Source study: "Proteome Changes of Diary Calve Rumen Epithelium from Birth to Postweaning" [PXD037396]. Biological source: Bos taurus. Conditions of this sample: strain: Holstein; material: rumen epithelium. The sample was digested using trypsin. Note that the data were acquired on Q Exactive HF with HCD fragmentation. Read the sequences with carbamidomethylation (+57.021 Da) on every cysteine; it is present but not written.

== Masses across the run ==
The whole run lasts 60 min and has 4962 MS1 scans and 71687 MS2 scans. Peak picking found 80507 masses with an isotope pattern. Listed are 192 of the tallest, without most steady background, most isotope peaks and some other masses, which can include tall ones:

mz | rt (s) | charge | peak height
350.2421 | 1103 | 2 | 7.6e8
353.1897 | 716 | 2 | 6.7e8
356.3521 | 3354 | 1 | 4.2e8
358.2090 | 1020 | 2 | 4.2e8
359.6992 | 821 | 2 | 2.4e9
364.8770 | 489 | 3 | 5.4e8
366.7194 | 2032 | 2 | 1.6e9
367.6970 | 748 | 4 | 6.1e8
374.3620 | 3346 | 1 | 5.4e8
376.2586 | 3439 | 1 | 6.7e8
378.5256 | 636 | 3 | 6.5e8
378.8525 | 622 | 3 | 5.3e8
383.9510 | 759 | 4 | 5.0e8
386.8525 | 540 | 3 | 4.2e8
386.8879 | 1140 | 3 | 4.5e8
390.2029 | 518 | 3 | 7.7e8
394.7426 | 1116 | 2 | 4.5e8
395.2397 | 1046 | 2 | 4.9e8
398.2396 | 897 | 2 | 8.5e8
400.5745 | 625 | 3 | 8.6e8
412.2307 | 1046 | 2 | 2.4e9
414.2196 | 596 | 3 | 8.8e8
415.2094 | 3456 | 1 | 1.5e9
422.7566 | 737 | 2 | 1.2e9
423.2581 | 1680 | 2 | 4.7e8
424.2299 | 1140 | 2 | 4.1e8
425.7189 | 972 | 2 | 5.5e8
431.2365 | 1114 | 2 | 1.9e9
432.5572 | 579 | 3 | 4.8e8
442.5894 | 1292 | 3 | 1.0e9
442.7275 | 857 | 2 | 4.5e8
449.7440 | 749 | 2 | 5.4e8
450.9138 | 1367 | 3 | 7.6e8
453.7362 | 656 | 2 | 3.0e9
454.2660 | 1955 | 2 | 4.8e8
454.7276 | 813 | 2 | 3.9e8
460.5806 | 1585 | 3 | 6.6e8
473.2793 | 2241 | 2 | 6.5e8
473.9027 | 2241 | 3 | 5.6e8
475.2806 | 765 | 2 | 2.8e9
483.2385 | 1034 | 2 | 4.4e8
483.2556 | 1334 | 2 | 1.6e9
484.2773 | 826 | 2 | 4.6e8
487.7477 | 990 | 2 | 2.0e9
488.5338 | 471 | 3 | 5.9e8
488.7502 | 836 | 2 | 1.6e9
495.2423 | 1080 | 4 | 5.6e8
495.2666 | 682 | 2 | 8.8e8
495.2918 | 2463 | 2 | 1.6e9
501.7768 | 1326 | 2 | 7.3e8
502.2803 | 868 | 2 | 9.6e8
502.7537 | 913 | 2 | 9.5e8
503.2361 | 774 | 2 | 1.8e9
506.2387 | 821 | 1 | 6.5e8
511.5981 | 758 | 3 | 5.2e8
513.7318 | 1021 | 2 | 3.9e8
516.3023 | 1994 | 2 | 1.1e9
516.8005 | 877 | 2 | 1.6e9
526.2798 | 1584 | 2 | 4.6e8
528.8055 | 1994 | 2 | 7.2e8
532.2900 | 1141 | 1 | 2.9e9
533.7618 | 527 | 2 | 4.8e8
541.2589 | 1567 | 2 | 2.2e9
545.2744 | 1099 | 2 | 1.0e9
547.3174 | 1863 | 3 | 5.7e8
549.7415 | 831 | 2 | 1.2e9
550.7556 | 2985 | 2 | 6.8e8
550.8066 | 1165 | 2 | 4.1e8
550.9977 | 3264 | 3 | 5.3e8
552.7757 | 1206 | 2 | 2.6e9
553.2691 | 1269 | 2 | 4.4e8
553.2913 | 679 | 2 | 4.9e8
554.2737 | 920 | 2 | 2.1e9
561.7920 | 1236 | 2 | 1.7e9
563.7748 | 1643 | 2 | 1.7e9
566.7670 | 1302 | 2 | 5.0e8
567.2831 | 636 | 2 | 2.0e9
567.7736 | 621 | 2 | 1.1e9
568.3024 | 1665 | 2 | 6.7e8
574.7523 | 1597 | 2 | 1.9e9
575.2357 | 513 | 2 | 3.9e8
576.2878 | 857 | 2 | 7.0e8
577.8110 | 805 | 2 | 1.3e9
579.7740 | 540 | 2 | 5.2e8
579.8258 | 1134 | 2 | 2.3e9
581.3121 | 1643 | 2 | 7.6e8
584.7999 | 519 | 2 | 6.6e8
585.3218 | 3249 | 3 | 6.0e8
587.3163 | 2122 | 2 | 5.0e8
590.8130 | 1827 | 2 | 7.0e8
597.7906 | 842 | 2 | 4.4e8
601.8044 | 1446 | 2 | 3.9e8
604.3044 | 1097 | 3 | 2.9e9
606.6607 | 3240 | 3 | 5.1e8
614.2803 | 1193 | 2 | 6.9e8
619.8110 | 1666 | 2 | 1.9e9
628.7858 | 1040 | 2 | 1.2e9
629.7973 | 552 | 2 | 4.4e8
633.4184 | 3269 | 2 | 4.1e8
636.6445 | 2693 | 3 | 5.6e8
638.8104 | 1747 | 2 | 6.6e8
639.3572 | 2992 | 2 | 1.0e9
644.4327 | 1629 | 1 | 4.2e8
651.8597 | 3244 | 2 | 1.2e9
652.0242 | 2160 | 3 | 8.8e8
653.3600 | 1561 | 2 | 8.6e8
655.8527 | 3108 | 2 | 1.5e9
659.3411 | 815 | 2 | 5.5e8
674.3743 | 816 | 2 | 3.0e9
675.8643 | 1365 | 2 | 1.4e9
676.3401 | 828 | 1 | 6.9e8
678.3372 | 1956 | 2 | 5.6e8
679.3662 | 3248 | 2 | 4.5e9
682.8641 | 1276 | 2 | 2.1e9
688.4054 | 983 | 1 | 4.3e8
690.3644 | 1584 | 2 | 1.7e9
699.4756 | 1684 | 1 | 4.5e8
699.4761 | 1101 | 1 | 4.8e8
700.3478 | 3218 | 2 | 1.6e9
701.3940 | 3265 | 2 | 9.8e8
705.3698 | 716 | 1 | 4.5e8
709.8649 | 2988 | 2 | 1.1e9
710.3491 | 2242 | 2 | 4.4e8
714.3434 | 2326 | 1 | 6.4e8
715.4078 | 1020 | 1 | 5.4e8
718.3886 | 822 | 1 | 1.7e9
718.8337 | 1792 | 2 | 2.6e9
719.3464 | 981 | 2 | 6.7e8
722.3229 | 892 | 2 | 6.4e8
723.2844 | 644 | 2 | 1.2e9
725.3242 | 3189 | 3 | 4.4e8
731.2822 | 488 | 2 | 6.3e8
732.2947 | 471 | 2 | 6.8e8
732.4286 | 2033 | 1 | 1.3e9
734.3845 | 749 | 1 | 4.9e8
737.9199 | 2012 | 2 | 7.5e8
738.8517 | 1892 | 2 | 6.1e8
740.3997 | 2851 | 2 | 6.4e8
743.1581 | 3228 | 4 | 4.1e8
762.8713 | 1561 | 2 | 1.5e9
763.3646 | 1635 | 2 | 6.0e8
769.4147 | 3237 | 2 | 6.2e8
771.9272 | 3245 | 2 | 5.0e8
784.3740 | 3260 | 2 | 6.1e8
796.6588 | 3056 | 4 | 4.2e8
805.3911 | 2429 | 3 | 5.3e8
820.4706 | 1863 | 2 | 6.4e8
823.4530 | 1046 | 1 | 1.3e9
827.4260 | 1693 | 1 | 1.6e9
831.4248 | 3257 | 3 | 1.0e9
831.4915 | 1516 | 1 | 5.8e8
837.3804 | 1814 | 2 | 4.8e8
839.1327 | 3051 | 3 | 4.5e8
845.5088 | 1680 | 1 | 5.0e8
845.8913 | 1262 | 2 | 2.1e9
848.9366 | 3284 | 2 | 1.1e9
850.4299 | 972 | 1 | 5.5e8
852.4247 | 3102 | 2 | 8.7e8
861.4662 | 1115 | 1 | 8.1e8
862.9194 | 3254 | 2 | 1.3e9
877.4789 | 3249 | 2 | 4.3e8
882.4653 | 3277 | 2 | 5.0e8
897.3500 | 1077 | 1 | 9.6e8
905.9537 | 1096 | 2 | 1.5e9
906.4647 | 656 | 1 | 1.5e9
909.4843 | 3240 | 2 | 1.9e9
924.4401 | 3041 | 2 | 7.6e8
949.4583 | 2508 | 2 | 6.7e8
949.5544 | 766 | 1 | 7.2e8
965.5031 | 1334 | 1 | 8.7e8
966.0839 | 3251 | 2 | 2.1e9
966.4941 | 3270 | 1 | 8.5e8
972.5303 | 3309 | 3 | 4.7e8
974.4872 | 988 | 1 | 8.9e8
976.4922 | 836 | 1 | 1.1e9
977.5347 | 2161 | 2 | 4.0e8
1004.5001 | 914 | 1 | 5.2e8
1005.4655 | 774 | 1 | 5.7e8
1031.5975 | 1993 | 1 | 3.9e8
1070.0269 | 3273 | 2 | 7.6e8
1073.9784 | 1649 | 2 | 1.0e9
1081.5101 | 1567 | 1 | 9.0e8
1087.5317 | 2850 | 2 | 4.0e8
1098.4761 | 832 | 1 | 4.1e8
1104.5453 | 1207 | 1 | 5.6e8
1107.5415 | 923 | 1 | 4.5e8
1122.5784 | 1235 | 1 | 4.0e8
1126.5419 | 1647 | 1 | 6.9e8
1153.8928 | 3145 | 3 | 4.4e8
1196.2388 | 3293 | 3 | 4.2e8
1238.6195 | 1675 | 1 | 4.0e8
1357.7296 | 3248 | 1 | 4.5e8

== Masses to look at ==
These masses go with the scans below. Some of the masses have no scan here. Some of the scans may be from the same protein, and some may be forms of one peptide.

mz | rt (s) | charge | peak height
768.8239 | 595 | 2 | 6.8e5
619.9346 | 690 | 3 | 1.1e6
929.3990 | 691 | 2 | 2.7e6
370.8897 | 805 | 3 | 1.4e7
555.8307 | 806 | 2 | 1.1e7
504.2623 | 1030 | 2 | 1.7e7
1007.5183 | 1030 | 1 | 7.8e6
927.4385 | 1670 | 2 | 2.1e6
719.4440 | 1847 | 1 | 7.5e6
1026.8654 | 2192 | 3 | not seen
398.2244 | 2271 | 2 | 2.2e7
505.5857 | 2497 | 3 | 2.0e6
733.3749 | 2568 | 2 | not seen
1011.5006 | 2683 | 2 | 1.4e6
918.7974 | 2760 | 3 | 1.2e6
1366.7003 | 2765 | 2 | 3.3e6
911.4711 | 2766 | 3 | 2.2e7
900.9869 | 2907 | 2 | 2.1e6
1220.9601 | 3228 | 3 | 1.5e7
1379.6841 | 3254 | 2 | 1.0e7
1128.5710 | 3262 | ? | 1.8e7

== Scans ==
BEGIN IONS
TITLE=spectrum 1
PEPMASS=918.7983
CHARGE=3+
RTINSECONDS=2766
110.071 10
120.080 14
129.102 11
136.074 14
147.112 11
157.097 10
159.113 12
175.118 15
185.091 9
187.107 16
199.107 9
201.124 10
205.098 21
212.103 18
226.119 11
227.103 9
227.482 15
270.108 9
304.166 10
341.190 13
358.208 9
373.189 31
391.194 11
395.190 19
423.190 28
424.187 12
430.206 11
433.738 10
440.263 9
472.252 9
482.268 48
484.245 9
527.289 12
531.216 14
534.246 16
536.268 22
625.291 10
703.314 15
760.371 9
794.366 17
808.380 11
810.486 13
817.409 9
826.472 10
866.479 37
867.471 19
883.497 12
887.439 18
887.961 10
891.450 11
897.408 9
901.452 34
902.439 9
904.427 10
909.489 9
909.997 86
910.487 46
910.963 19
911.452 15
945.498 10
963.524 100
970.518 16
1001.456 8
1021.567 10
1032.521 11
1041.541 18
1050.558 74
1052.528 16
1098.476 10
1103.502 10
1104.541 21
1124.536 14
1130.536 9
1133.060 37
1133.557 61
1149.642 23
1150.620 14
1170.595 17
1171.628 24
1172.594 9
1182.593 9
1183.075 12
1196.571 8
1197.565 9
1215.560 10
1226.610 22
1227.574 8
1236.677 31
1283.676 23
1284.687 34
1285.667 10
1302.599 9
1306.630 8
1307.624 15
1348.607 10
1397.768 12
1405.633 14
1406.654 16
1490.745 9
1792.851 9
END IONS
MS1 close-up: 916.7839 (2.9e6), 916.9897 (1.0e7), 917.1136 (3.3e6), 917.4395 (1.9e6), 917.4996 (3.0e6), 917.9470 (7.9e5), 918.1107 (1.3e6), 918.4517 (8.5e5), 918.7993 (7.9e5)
Best match: FGVSVGPEGQAPEAGLSVSPPELSVGHK, carrying a sodium ion in place of a proton (+21.982 Da) at an undetermined site
Assignment confidence: probable, 90%
Runners-up: -
From: AHNAK nucleoprotein (AHNAK, A0A3Q1NE82)
Peaks accounted for:
110.071,immonium H
120.080,immonium F
129.102,y1-H2O
147.112,y1
205.098,b2
304.166,b3
341.190,y3
373.189,b4-H2O
391.194,b4
433.738,y8^2
440.263,y4
472.252,b5-H2O
482.268,y9^2
527.289,y5
866.479,y8
945.498,y9-H2O
963.524,y9
1050.558,y10
1104.541,y22^2
1124.536,y23-NH3^2
1133.060,y23^2
1133.557,y23^2 M+1
1149.642,y11
1182.593,y24^2
1236.677,y12
1348.607,b14
1405.633,b15

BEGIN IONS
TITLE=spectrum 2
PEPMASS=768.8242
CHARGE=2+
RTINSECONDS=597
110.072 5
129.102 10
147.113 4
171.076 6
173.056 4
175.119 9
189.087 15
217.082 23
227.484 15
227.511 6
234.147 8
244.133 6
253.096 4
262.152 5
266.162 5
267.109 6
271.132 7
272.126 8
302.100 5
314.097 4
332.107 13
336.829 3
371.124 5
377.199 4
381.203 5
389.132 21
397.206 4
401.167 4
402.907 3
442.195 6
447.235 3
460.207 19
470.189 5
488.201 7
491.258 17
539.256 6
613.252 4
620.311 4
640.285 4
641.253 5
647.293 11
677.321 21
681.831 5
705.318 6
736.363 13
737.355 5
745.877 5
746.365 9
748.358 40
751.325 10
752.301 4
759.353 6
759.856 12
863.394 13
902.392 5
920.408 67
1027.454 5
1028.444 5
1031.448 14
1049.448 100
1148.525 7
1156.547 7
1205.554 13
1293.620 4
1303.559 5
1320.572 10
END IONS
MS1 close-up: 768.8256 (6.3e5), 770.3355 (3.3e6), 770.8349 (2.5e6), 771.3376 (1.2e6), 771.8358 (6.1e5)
Best match: SEDGVEGDAGETQSR
Assignment confidence: confident, 99%
Runners-up: -
From: AHNAK nucleoprotein (AHNAK, A0A3Q1NE82)
Peaks accounted for:
173.056,internal DG
175.119,y1
189.087,a2
217.082,b2
262.152,y2
272.126,internal DGV
302.100,internal EDG
314.097,b3-H2O
332.107,b3
371.124,b4-H2O
389.132,b4
401.167,internal EDGV
460.207,a5
470.189,b5-H2O
488.201,b5
491.258,y4
620.311,y5
677.321,y6
748.358,y7
863.394,y8
902.392,y9-H2O
920.408,y9
1031.448,y10-H2O
1049.448,y10
1148.525,y11
1205.554,y12
1303.559,y13-NH3
1320.572,y13

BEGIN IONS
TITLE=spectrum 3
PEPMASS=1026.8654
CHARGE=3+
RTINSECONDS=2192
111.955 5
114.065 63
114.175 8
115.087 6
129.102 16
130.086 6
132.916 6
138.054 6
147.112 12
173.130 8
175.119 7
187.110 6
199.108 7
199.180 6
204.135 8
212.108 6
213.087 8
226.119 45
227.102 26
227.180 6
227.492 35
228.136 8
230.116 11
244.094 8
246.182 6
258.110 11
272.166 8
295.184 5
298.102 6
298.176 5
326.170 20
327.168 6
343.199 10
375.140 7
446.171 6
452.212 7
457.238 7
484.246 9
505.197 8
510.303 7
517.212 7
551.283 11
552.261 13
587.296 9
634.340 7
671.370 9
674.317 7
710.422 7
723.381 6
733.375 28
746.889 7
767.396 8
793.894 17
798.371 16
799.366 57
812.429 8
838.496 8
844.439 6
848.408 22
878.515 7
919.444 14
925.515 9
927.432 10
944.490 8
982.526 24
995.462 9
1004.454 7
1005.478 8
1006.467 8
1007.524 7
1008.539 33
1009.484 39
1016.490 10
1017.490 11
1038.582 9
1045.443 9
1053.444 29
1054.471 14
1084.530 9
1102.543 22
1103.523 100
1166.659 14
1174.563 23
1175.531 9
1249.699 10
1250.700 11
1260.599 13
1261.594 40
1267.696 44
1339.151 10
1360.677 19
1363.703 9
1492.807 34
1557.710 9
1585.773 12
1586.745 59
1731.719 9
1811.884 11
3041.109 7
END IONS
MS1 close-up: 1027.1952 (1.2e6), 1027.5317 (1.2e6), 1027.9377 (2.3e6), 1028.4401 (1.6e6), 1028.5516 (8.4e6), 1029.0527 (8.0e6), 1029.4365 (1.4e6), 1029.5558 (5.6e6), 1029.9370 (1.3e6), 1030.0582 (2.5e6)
Best match: GGKPGLTVAGSIQTPQPEVSAPSAN(deam)TEGLEGK
Assignment confidence: confident, 99%
Runners-up: -
From: AHNAK nucleoprotein (AHNAK, A0A3Q1NE82)
Peaks accounted for:
129.102,y1-H2O
130.086,y1-NH3
147.112,y1
187.110,y2-NH3
204.135,y2
226.119,b3-NH3
228.136,internal VAG
326.170,internal PEV
327.168,internal QTP
343.199,internal IQT
452.212,internal PQPE
510.303,b6
551.283,internal PQPEV
552.261,y11^2
710.422,b8
733.375,y7
793.894,y16^2
848.408,y8
919.444,y9
925.515,b11
944.490,b20-NH3^2
1006.467,y10
1038.582,b12
1103.523,y11
1166.659,b13
1174.563,y12
1249.699,b14-H2O
1250.700,b14-H2O M+1
1261.594,y13
1267.696,b14
1360.677,y14
1492.807,b16
1586.745,y16
1811.884,y18

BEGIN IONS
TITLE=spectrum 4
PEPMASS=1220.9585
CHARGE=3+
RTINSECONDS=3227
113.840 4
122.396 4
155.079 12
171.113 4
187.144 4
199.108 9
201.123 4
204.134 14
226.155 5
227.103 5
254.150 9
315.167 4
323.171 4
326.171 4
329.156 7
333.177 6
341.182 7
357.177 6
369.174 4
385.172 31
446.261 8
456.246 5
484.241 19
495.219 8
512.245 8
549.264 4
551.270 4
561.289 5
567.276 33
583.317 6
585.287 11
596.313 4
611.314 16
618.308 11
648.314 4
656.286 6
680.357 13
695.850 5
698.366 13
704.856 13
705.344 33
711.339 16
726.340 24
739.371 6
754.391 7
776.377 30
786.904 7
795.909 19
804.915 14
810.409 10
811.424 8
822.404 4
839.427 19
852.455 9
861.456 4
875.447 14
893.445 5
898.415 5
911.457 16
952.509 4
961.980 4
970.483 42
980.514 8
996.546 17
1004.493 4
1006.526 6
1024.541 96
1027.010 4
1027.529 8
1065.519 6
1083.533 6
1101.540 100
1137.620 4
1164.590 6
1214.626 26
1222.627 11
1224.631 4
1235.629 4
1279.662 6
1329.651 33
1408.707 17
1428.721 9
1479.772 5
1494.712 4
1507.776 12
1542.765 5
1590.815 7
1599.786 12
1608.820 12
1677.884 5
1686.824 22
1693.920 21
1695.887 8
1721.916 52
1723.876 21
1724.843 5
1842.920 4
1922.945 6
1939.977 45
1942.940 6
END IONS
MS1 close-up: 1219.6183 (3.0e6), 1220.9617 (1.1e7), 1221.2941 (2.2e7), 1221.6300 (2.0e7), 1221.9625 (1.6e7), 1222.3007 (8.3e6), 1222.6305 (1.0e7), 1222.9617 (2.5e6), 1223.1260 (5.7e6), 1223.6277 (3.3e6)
Best match: GDRPGIDVTLPTGEVTLPGVSGNVDLPEVASGDLEGK
Assignment confidence: confident, 99%
Runners-up: -
From: AHNAK nucleoprotein (AHNAK, A0A3Q1NE82)
Peaks accounted for:
171.113,internal GI
199.108,internal PT
201.123,internal VT
204.134,y2
227.103,internal PE
254.150,internal PGV
315.167,y3-H2O
326.171,internal DLP
329.156,b3
333.177,y3
341.182,internal PGVS
385.172,internal PTGE
446.261,y4
484.241,internal PTGEV
512.245,internal PGVSGN
551.270,y11^2
561.289,y5
585.287,internal PTGEVT
596.313,b6
618.308,y6
695.850,b14-H2O^2
704.856,b14^2
705.344,y7
711.339,b7
754.391,b15^2
776.377,y8
795.909,b16-H2O^2
804.915,b16^2
810.409,b8
852.455,b17-H2O^2
861.456,b17^2
875.447,y9
893.445,y18^2
911.457,b9
970.483,y20^2
996.546,a10
1004.493,y10
1006.526,b10-H2O
1024.541,b10
1083.533,y11-H2O
1101.540,y11
1214.626,y12
1279.662,b13
1329.651,y13
1408.707,b14
1428.721,y14
1479.772,a15
1507.776,b15
1542.765,y15
1590.815,b16-H2O
1599.786,y16
1608.820,b16
1686.824,y17
1693.920,a17
1721.916,b17
1842.920,y19
1922.945,y20-NH3

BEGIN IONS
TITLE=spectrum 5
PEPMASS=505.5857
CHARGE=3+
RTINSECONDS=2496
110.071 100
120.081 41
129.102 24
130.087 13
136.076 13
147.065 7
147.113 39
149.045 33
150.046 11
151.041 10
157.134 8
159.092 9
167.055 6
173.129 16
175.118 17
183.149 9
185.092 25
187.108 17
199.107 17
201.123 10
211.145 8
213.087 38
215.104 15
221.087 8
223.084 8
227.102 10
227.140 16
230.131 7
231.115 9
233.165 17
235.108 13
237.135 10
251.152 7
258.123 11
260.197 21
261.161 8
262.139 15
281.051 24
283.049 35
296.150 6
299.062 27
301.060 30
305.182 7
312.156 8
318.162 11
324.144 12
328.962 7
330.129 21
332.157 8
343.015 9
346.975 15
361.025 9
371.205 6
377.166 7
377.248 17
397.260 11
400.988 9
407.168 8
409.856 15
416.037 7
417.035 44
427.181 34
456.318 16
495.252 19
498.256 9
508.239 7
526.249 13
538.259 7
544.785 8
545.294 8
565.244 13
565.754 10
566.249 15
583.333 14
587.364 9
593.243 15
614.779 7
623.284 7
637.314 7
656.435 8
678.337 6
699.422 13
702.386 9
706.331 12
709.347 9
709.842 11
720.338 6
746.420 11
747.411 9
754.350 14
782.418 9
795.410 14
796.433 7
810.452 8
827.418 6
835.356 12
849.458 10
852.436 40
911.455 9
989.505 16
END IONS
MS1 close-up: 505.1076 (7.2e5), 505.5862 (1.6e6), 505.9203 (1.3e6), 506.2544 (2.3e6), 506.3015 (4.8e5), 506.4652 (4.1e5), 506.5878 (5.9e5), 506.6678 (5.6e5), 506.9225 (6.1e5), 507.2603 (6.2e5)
Best match: PDVDVHGPDWHLK
Assignment confidence: confident, 99%
Runners-up: -
From: AHNAK nucleoprotein (AHNAK, A0A3Q1NE82)
Peaks accounted for:
110.071,immonium H
129.102,y1-H2O
130.087,y1-NH3
147.113,y1
159.092,immonium W
185.092,a2
213.087,b2
260.197,y2
312.156,b3
330.129,internal DVD
332.157,b6^2
397.260,y3
407.168,internal HGPD
427.181,b4
495.252,y8^2
498.256,a5
508.239,b5-H2O
526.249,b5
544.785,y9^2
583.333,y4
709.347,y12^2
709.842,y12^2 M+1
720.338,b7
795.410,y6
852.436,y7
989.505,y8

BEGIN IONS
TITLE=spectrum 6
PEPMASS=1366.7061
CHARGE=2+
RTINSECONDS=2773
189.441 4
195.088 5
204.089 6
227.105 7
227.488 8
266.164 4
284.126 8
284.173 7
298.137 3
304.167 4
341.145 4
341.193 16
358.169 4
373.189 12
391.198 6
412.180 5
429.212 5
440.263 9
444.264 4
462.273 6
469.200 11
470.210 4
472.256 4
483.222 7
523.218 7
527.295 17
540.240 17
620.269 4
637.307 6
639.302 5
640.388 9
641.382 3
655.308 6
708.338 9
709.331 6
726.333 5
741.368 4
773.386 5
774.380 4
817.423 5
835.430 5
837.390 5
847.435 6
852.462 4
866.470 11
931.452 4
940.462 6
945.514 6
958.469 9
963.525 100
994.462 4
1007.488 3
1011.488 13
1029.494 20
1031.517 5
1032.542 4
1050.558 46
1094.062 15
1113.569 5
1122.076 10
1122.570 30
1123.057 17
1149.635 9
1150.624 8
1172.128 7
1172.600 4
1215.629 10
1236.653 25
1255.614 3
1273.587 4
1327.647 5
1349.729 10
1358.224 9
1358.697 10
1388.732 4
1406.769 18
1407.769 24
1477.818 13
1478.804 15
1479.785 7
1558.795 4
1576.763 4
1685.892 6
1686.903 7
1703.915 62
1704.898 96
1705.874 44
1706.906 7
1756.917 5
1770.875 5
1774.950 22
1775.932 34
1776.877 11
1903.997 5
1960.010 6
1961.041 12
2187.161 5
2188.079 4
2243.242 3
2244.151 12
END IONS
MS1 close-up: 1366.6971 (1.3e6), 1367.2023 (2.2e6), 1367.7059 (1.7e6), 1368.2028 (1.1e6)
Relative to scan 1, the neutral mass is about 21.98 Da lighter. Recurring here: scan 1's y3, y4, y5, y8, y9, y10, y11 and y12. Moved by the same mass, divided by the ion's charge: scan 1's y23^2 to 1122.076.
Best match: FGVSVGPEGQAPEAGLSVSPPELSVGHK
Assignment confidence: confident, 99%
Runners-up: -
From: AHNAK nucleoprotein (AHNAK, A0A3Q1NE82)
Peaks accounted for:
195.088,internal GH
227.105,internal PE
266.164,y2-H2O
284.126,internal GPE
284.173,y2
304.167,b3
341.145,internal GPEG
341.193,y3
373.189,b4-H2O
391.198,b4
440.263,y4
472.256,b5-H2O
483.222,internal PEGQA
527.295,y5
640.388,y6
773.386,b8
852.462,y17^2
866.470,y8
940.462,b10-H2O
945.514,y9-H2O
958.469,b10
963.525,y9
1011.488,b11-H2O
1029.494,b11
1032.542,y10-H2O
1050.558,y10
1113.569,y23-NH3^2
1122.076,y23^2
1149.635,y11
1236.653,y12
1255.614,b13
1349.729,y13
1388.732,y14-H2O
1406.769,y14
1407.769,y14 M+1
1477.818,y15
1685.892,y17-H2O
1686.903,y17-NH3
1703.915,y17
1756.917,y18-H2O
1774.950,y18
1960.010,y20
2188.079,b23-H2O

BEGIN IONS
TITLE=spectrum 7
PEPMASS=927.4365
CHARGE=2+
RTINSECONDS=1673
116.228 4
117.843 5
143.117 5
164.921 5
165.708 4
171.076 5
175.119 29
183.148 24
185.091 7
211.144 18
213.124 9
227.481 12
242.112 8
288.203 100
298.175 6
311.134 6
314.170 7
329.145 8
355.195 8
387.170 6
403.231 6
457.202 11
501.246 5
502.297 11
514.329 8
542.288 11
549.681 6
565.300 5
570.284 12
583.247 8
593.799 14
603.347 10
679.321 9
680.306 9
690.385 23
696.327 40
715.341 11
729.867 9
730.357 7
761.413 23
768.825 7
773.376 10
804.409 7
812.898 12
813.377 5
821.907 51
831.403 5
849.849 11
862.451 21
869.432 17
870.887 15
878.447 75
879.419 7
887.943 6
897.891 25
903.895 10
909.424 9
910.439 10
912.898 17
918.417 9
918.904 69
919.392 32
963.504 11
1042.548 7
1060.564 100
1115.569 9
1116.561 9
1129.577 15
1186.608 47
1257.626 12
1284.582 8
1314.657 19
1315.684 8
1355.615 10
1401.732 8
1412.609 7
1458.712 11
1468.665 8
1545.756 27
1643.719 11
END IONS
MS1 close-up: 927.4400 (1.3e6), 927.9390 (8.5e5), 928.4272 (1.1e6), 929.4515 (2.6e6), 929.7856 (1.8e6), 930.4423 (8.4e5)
Best match: LPSGSGAGS(ph)PTTASTVDIR
Assignment confidence: confident, 99%
Runners-up: -
From: AHNAK nucleoprotein (AHNAK, A0A3Q1NE82)
Peaks accounted for:
175.119,y1
183.148,a2
185.091,internal PS
211.144,b2
242.112,internal PSG
288.203,y2
298.175,b3
329.145,internal PSGS
355.195,b4
403.231,y3
457.202,internal PSGSGA
502.297,y4
542.288,a7
565.300,y11-H3PO4^2
570.284,b7
593.799,y12-H3PO4^2
603.347,y5
690.385,y6
696.327,b9-H3PO4
729.867,y16-H3PO4^2
761.413,y7
773.376,y17-H3PO4^2
813.377,y17-H2O^2
821.907,y18-H3PO4^2
862.451,y8
870.887,y18^2
878.447,precursor-H3PO4^2
918.417,precursor-H2O^2
963.504,y9
1042.548,y10-H2O
1060.564,y10
1129.577,y11-H3PO4
1186.608,y12-H3PO4
1257.626,y13-H3PO4
1284.582,y12
1314.657,y14-H3PO4
1355.615,y13
1458.712,y16-H3PO4
1468.665,b17-H3PO4
1545.756,y17-H3PO4
1643.719,y17

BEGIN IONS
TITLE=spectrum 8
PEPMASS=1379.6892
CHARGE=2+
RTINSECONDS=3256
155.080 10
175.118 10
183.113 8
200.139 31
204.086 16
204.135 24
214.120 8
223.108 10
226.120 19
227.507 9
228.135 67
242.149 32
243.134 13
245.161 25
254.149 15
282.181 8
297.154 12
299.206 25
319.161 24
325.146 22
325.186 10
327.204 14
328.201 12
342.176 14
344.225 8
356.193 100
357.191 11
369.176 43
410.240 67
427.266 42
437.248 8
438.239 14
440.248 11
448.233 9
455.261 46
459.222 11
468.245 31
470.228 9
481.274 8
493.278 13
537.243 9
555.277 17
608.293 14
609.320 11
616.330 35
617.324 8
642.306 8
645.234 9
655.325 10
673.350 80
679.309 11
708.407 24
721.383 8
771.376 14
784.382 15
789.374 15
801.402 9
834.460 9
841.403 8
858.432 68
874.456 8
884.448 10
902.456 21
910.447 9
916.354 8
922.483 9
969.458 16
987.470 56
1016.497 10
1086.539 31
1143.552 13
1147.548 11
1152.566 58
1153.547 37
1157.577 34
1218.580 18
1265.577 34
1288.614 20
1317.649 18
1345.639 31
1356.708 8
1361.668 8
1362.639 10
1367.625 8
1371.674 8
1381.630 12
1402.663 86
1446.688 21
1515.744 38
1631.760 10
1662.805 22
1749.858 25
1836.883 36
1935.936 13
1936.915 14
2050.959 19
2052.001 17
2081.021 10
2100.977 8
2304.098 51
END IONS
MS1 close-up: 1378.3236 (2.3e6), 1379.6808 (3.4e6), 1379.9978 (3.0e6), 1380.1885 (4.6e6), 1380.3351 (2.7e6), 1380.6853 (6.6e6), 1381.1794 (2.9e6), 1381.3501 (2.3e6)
Best match: GGIQVPGVDVSSFLGGMAVEGQGPSLDGK
Assignment confidence: confident, 99%
Runners-up: -
From: AHNAK nucleoprotein (AHNAK, A0A3Q1NE82)
Peaks accounted for:
155.080,internal PG
200.139,a3
204.135,y2
228.135,b3
242.149,internal IQ
254.149,internal VPG
319.161,y3
325.186,internal QVP
356.193,b4
369.176,internal PGVD
427.266,a5
437.248,b5-H2O
438.239,b5-NH3
455.261,b5
468.245,internal PGVDV
555.277,internal PGVDVS
616.330,y6
673.350,y7
708.407,b8
784.382,y8-NH3
801.402,y8
841.403,y9-NH3
858.432,y9
910.447,y19-NH3^2
922.483,b10
969.458,y10-H2O
987.470,y10
1086.539,y11
1143.552,y24-H2O^2
1152.566,y24^2
1157.577,y12
1288.614,y13
1345.639,y14
1356.708,b14
1402.663,y15
1515.744,y16
1662.805,y17
1749.858,y18
1836.883,y19
1935.936,y20
2050.959,y21
2304.098,y24

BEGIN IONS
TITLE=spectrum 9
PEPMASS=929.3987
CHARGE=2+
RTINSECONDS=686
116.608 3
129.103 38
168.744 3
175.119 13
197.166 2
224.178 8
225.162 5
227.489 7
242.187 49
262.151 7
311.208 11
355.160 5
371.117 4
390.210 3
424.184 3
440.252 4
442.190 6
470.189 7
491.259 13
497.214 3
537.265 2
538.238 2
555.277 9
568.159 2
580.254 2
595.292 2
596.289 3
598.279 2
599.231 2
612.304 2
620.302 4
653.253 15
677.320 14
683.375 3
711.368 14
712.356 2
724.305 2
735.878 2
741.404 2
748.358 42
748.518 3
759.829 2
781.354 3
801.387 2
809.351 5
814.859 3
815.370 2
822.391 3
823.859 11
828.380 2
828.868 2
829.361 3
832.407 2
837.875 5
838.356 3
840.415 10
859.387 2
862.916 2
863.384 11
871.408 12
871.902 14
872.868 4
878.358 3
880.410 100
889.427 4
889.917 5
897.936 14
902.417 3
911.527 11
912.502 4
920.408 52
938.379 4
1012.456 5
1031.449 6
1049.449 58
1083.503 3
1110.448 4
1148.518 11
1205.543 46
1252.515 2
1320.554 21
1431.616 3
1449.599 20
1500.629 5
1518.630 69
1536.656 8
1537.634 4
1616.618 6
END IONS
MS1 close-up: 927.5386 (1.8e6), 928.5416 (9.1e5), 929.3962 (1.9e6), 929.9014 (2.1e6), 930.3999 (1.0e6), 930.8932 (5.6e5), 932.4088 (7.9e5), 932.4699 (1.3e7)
Compared with scan 2, the neutral mass is about 321.15 Da heavier. The peaks in common include scan 2's y6, y7, y8, y9, y10, y11, y12 and y13. Moved by the same mass: scan 2's b2 to 538.238 (b4 here), b3 to 653.253 (b5 here), b5 to 809.351 (b7 here).
Best match: LKS(ph)EDGVEGDAGETQSR
Assignment confidence: confident, 99%
Runners-up: -
From: AHNAK nucleoprotein (AHNAK, A0A3Q1NE82)
Peaks accounted for:
175.119,y1
224.178,b2-H2O
225.162,b2-NH3
242.187,b2
262.151,y2
311.208,b3-H3PO4
390.210,y3
440.252,b4-H3PO4
491.259,y4
538.238,b4
555.277,b5-H3PO4
612.304,b6-H3PO4
620.302,y5
653.253,b5
677.320,y6
711.368,b7-H3PO4
748.358,y7
759.829,y15-H3PO4^2
781.354,a7
809.351,b7
823.859,y16-H3PO4^2
840.415,b8-H3PO4
863.384,y8
872.868,y16^2
880.410,precursor-H3PO4^2
920.408,y9
938.379,b8
1012.456,b10-H3PO4
1031.449,y10-H2O
1049.449,y10
1083.503,b11-H3PO4
1110.448,b10
1148.518,y11
1205.543,y12
1320.554,y13
1431.616,y14-H2O
1449.599,y14
1518.630,y15-H3PO4
1616.618,y15

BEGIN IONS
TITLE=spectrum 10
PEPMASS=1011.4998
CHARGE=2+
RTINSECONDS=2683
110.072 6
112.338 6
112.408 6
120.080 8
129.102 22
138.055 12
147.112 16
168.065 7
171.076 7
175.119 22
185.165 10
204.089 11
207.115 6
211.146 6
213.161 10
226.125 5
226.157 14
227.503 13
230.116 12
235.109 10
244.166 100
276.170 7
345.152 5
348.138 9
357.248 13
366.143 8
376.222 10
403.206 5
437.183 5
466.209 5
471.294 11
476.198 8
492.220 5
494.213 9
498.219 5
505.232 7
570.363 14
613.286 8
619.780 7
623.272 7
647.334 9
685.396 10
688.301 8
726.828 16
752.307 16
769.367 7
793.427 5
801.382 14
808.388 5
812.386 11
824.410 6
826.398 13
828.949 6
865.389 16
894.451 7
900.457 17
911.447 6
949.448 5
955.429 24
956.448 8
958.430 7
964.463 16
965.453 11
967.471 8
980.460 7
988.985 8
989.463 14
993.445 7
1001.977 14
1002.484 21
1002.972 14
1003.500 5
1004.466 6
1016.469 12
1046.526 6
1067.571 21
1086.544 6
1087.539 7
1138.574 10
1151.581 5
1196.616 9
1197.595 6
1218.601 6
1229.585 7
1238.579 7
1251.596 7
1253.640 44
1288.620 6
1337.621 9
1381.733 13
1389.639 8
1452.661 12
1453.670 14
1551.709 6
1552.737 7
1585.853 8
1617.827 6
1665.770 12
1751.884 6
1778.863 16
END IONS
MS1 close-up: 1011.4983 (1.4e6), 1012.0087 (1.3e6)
Best match: FSMAGFKGEGPEVDVNLPK
Assignment confidence: confident, 99%
Runners-up: -
From: AHNAK nucleoprotein (AHNAK, A0A3Q1NE82)
Peaks accounted for:
120.080,immonium F
129.102,y1-H2O
147.112,y1
207.115,a2
211.146,internal LP
226.157,y2-H2O
235.109,b2
244.166,y2
276.170,internal FK
348.138,b3-H2O
357.248,y3
366.143,b3
437.183,b4
466.209,a5
471.294,y4
476.198,b5-H2O
494.213,b5
498.219,b10-NH3^2
570.363,y5
619.780,b12^2
623.272,b6-H2O
685.396,y6
726.828,b14^2
769.367,b7
793.427,y15^2
808.388,b8-H2O
826.398,b8
828.949,y16^2
894.451,y17^2
955.429,b9
1002.484,precursor-H2O^2
1002.972,precursor-NH3^2
1067.571,y10
1196.616,y11
1253.640,y12
1337.621,b13
1381.733,y13
1452.661,b14
1453.670,b14 M+1
1551.709,b15
1585.853,y15
1665.770,b16
1778.863,b17

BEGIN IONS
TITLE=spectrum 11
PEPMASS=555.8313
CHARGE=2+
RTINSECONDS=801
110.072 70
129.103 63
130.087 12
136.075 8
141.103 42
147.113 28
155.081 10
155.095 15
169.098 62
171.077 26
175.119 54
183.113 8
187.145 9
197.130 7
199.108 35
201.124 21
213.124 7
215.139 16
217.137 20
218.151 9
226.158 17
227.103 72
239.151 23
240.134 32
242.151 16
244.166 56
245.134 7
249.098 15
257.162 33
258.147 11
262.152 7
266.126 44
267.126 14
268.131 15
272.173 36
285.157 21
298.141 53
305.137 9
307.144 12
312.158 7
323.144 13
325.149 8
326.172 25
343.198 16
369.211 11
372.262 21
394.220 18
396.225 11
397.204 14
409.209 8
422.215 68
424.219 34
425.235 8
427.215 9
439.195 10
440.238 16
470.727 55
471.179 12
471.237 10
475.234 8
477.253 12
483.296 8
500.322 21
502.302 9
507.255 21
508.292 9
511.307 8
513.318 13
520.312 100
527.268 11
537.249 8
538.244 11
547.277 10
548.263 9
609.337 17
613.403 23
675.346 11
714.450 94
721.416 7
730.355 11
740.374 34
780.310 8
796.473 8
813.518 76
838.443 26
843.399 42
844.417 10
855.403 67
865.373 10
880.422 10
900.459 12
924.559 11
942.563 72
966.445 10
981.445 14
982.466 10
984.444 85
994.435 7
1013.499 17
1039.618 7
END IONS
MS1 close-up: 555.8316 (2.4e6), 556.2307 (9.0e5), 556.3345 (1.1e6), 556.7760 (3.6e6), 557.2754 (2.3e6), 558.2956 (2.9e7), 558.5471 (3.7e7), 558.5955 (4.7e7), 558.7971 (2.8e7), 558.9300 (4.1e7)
Best match: APEVTIQKPK
Assignment confidence: confident, 99%
Runners-up: -
From: AHNAK nucleoprotein (AHNAK, A0A3Q1NE82)
Peaks accounted for:
129.103,y1-H2O
130.087,y1-NH3
141.103,a2
147.113,y1
169.098,b2
244.166,y2
298.141,b3
326.172,internal PEV
343.198,internal TIQ
372.262,y3
483.296,y4-NH3
500.322,y4
511.307,y9-H2O^2
520.312,y9^2
613.403,y5
714.450,y6
813.518,y7
924.559,y8-H2O
942.563,y8
1039.618,y9
Likely also present: KEDMTYAVR/2 at m/z 556.77, with y1 175.119, b2 258.147, y4 508.292, y5 609.337, y6 740.374, y7 855.403, y8 984.444

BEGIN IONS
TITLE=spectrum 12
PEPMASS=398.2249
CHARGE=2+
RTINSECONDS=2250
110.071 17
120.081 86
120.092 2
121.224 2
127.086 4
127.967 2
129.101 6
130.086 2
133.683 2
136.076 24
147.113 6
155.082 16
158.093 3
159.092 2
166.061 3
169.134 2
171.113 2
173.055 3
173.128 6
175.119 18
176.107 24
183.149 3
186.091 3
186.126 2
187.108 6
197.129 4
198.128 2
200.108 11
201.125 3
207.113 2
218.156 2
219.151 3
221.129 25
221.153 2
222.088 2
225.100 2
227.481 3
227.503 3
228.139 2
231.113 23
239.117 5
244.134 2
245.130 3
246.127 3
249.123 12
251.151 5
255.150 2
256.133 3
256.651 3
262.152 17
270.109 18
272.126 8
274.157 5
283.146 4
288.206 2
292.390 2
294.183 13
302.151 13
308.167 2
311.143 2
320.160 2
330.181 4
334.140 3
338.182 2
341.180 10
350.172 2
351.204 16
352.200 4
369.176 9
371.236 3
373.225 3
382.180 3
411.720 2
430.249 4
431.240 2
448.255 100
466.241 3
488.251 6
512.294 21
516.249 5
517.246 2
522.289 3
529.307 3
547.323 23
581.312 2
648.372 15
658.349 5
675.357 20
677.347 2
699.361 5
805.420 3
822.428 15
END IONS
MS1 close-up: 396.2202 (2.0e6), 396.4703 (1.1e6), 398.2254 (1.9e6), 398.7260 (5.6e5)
Best match: FTVPGFK
Assignment confidence: confident, 99%
Runners-up: -
From: AHNAK nucleoprotein (AHNAK, A0A3Q1NE82)
Peaks accounted for:
120.081,immonium F
127.086,internal PG-CO
129.101,y1-H2O
130.086,y1-NH3
147.113,y1
155.082,internal PG
169.134,internal VP-CO
173.128,internal TV-CO
197.129,internal VP
201.125,internal TV
221.129,a2
231.113,b2-H2O
249.123,b2
294.183,y2
302.151,internal PGF
330.181,b3-H2O
351.204,y3
448.255,y4
547.323,y5
648.372,y6

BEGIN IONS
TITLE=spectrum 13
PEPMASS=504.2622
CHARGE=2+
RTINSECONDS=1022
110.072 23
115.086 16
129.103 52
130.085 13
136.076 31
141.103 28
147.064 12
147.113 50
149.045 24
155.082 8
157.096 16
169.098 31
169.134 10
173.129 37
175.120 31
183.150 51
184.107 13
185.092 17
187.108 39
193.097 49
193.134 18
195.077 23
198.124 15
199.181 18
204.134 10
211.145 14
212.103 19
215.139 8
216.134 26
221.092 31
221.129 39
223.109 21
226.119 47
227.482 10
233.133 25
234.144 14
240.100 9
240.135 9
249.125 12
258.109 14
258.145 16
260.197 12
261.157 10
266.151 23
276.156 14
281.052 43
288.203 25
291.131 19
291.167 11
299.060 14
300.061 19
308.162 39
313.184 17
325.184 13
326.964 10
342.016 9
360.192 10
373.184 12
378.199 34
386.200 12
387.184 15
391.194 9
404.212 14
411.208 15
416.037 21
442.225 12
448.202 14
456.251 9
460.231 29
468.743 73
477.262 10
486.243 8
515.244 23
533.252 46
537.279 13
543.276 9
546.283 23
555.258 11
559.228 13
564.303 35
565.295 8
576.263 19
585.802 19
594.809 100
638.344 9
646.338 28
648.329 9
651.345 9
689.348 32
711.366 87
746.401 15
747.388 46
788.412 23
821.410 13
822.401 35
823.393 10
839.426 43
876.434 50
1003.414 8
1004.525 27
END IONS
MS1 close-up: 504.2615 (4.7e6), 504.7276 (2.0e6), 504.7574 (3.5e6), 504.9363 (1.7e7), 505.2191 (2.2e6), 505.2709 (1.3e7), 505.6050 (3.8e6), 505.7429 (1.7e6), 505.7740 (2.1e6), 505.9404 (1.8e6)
Best match: APQFSVSGSK
Assignment confidence: confident, 99%
Runners-up: -
From: AHNAK nucleoprotein (AHNAK, A0A3Q1NE82)
Peaks accounted for:
129.103,y1-H2O
130.085,y1-NH3
141.103,a2
147.113,y1
169.098,b2
216.134,y2-H2O
234.144,y2
291.167,y3
360.192,y4-H2O
378.199,y4
411.208,y8-H2O^2
468.743,y9^2
477.262,y5
546.283,y6-H2O
564.303,y6
711.366,y7
821.410,y8-H2O
822.401,y8-NH3
839.426,y8
Likely also present: GYVLQEDGK/2 at m/z 504.75, with y2 204.134, b2 221.092, y4 448.202, y5 576.263, y6 689.348, y7 788.412

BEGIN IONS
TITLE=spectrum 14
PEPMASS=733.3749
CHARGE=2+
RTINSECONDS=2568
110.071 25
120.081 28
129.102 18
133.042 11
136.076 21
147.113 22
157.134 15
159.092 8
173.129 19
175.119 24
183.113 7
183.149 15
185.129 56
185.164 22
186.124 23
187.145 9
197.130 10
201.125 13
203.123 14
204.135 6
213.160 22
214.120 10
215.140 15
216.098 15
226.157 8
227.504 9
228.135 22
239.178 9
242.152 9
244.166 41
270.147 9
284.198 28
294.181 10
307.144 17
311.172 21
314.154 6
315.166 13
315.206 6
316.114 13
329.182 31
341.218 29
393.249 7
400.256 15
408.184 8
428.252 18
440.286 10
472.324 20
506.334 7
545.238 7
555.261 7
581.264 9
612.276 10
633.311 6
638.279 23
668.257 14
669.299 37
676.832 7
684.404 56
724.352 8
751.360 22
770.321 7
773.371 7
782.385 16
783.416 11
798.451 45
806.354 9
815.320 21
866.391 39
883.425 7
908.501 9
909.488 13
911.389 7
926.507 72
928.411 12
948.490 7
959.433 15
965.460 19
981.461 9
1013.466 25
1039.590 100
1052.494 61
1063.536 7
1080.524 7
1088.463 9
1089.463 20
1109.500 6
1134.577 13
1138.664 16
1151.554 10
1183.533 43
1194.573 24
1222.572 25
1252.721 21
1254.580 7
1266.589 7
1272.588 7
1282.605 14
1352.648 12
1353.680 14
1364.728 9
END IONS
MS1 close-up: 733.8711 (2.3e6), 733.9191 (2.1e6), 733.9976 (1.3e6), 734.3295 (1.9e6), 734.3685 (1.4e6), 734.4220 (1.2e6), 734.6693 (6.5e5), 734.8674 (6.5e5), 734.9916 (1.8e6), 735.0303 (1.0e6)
Best match: ISMADVDLNVAAPK with a sodium ion in place of a proton (+21.982 Da) (unlocalised)
Assignment confidence: possible, 40%
Runners-up: -
From: AHNAK nucleoprotein (AHNAK, A0A3Q1NE82), if the peptide is right
Peaks accounted for:
129.102,y1-H2O
147.113,y1
173.129,a2
183.113,b2-H2O
201.125,b2
226.157,y2-H2O
244.166,y2
314.154,b3-H2O
315.206,y3
633.311,y12^2
676.832,y13^2
724.352,precursor-H2O^2
1063.536,y10
1134.577,y11
1151.554,b11
1222.572,b12
1352.648,y13

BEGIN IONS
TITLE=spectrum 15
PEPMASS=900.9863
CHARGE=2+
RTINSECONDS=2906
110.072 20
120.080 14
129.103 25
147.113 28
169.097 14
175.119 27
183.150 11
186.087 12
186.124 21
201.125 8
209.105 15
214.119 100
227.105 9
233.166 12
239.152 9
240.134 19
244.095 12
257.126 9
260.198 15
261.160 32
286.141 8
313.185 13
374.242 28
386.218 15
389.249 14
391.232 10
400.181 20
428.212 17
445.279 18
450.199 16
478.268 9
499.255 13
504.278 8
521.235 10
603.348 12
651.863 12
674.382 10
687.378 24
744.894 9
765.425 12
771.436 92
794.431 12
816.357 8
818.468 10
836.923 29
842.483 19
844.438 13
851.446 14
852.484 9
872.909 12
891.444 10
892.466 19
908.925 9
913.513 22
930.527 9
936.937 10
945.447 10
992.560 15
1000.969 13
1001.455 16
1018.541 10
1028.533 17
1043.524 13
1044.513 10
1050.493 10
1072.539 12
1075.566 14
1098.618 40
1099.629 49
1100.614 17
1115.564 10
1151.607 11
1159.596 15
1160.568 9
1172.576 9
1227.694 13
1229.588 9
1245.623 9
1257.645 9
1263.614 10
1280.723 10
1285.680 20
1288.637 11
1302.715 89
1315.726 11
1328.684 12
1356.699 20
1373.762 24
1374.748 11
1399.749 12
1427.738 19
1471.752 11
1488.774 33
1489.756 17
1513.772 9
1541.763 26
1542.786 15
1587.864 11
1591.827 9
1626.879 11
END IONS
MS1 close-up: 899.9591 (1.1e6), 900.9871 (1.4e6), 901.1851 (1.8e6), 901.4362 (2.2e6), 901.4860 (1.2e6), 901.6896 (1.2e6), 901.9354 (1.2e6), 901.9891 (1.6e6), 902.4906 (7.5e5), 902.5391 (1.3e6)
Best match: no reliable match

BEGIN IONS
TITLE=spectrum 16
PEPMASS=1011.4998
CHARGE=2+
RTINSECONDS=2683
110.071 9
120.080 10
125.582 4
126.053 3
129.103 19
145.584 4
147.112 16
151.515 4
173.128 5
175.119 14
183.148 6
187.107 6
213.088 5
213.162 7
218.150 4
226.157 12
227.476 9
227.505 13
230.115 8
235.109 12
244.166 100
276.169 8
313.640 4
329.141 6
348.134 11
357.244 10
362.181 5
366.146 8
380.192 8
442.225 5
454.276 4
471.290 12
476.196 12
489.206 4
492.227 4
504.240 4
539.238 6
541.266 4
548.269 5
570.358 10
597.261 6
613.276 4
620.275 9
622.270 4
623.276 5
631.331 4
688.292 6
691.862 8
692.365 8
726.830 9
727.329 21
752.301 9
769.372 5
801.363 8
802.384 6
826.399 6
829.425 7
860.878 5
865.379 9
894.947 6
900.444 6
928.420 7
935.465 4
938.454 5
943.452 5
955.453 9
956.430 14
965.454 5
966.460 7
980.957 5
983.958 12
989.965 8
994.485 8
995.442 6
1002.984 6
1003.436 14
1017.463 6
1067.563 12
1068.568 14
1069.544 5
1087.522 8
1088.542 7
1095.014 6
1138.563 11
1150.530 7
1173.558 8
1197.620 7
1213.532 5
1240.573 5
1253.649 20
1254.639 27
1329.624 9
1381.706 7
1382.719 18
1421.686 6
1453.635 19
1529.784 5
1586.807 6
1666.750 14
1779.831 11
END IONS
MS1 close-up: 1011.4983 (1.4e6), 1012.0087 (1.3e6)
The same precursor as scan 10 and at about the same time. The peaks in common include that scan's y1, y2, y3, y4, y5, y10, y12 and y13.
Best match: FSMAGFKGEGPEVDVNLPK
Assignment confidence: confident, 99%
Runners-up: -
From: AHNAK nucleoprotein (AHNAK, A0A3Q1NE82)
Peaks accounted for:
120.080,immonium F
129.103,y1-H2O
147.112,y1
226.157,y2-H2O
235.109,b2
244.166,y2
348.134,b3-H2O
357.244,y3
366.146,b3
471.290,y4
476.196,b5-H2O
570.358,y5
623.276,b6-H2O
726.830,b14^2
769.372,b7
826.399,b8
938.454,b18^2
955.453,b9
995.442,b10-NH3
1002.984,precursor-NH3^2
1067.563,y10
1068.568,y10 M+1
1253.649,y12
1381.706,y13

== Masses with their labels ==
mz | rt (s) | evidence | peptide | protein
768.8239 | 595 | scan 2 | SEDGVEGDAGETQSR | AHNAK
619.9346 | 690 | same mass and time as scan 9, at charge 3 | LKS(ph)EDGVEGDAGETQSR | AHNAK
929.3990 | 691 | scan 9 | LKS(ph)EDGVEGDAGETQSR | AHNAK
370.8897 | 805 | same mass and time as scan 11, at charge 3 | APEVTIQKPK | AHNAK
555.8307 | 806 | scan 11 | APEVTIQKPK | AHNAK
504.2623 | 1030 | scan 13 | APQFSVSGSK | AHNAK
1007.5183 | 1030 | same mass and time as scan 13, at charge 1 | APQFSVSGSK | AHNAK
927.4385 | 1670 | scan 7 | LPSGSGAGS(ph)PTTASTVDIR | AHNAK
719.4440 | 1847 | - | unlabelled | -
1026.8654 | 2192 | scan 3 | GGKPGLTVAGSIQTPQPEVSAPSAN(deam)TEGLEGK | AHNAK
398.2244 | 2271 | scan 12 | FTVPGFK | AHNAK
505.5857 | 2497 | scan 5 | PDVDVHGPDWHLK | AHNAK
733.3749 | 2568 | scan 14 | ISMADVDLNVAAPK plus a sodium ion in place of a proton (+21.982 Da), site not determined (only a guess) | AHNAK, if the peptide is right
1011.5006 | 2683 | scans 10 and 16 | FSMAGFKGEGPEVDVNLPK | AHNAK
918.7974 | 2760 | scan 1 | FGVSVGPEGQAPEAGLSVSPPELSVGHK, carrying a sodium ion in place of a proton (+21.982 Da) at an undetermined site | AHNAK
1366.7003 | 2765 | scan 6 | FGVSVGPEGQAPEAGLSVSPPELSVGHK | AHNAK
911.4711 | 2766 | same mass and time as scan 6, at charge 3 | FGVSVGPEGQAPEAGLSVSPPELSVGHK | AHNAK
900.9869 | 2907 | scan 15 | unlabelled | -
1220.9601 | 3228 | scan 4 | GDRPGIDVTLPTGEVTLPGVSGNVDLPEVASGDLEGK | AHNAK
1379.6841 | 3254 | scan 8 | GGIQVPGVDVSSFLGGMAVEGQGPSLDGK | AHNAK
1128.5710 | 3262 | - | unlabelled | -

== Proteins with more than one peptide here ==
- Scans 1, 2, 3, 4, 5, 6, 7, 8, 9, 10, 11, 12, 13 and 16: 12 peptides of AHNAK nucleoprotein (AHNAK, A0A3Q1NE82). These scans cover residues 134-150, 209-227, 273-301, 312-371, 438-484, 492-501, 759-765, 866-878 and 887-905 of its 5640 residues. Scan 14 may belong here too.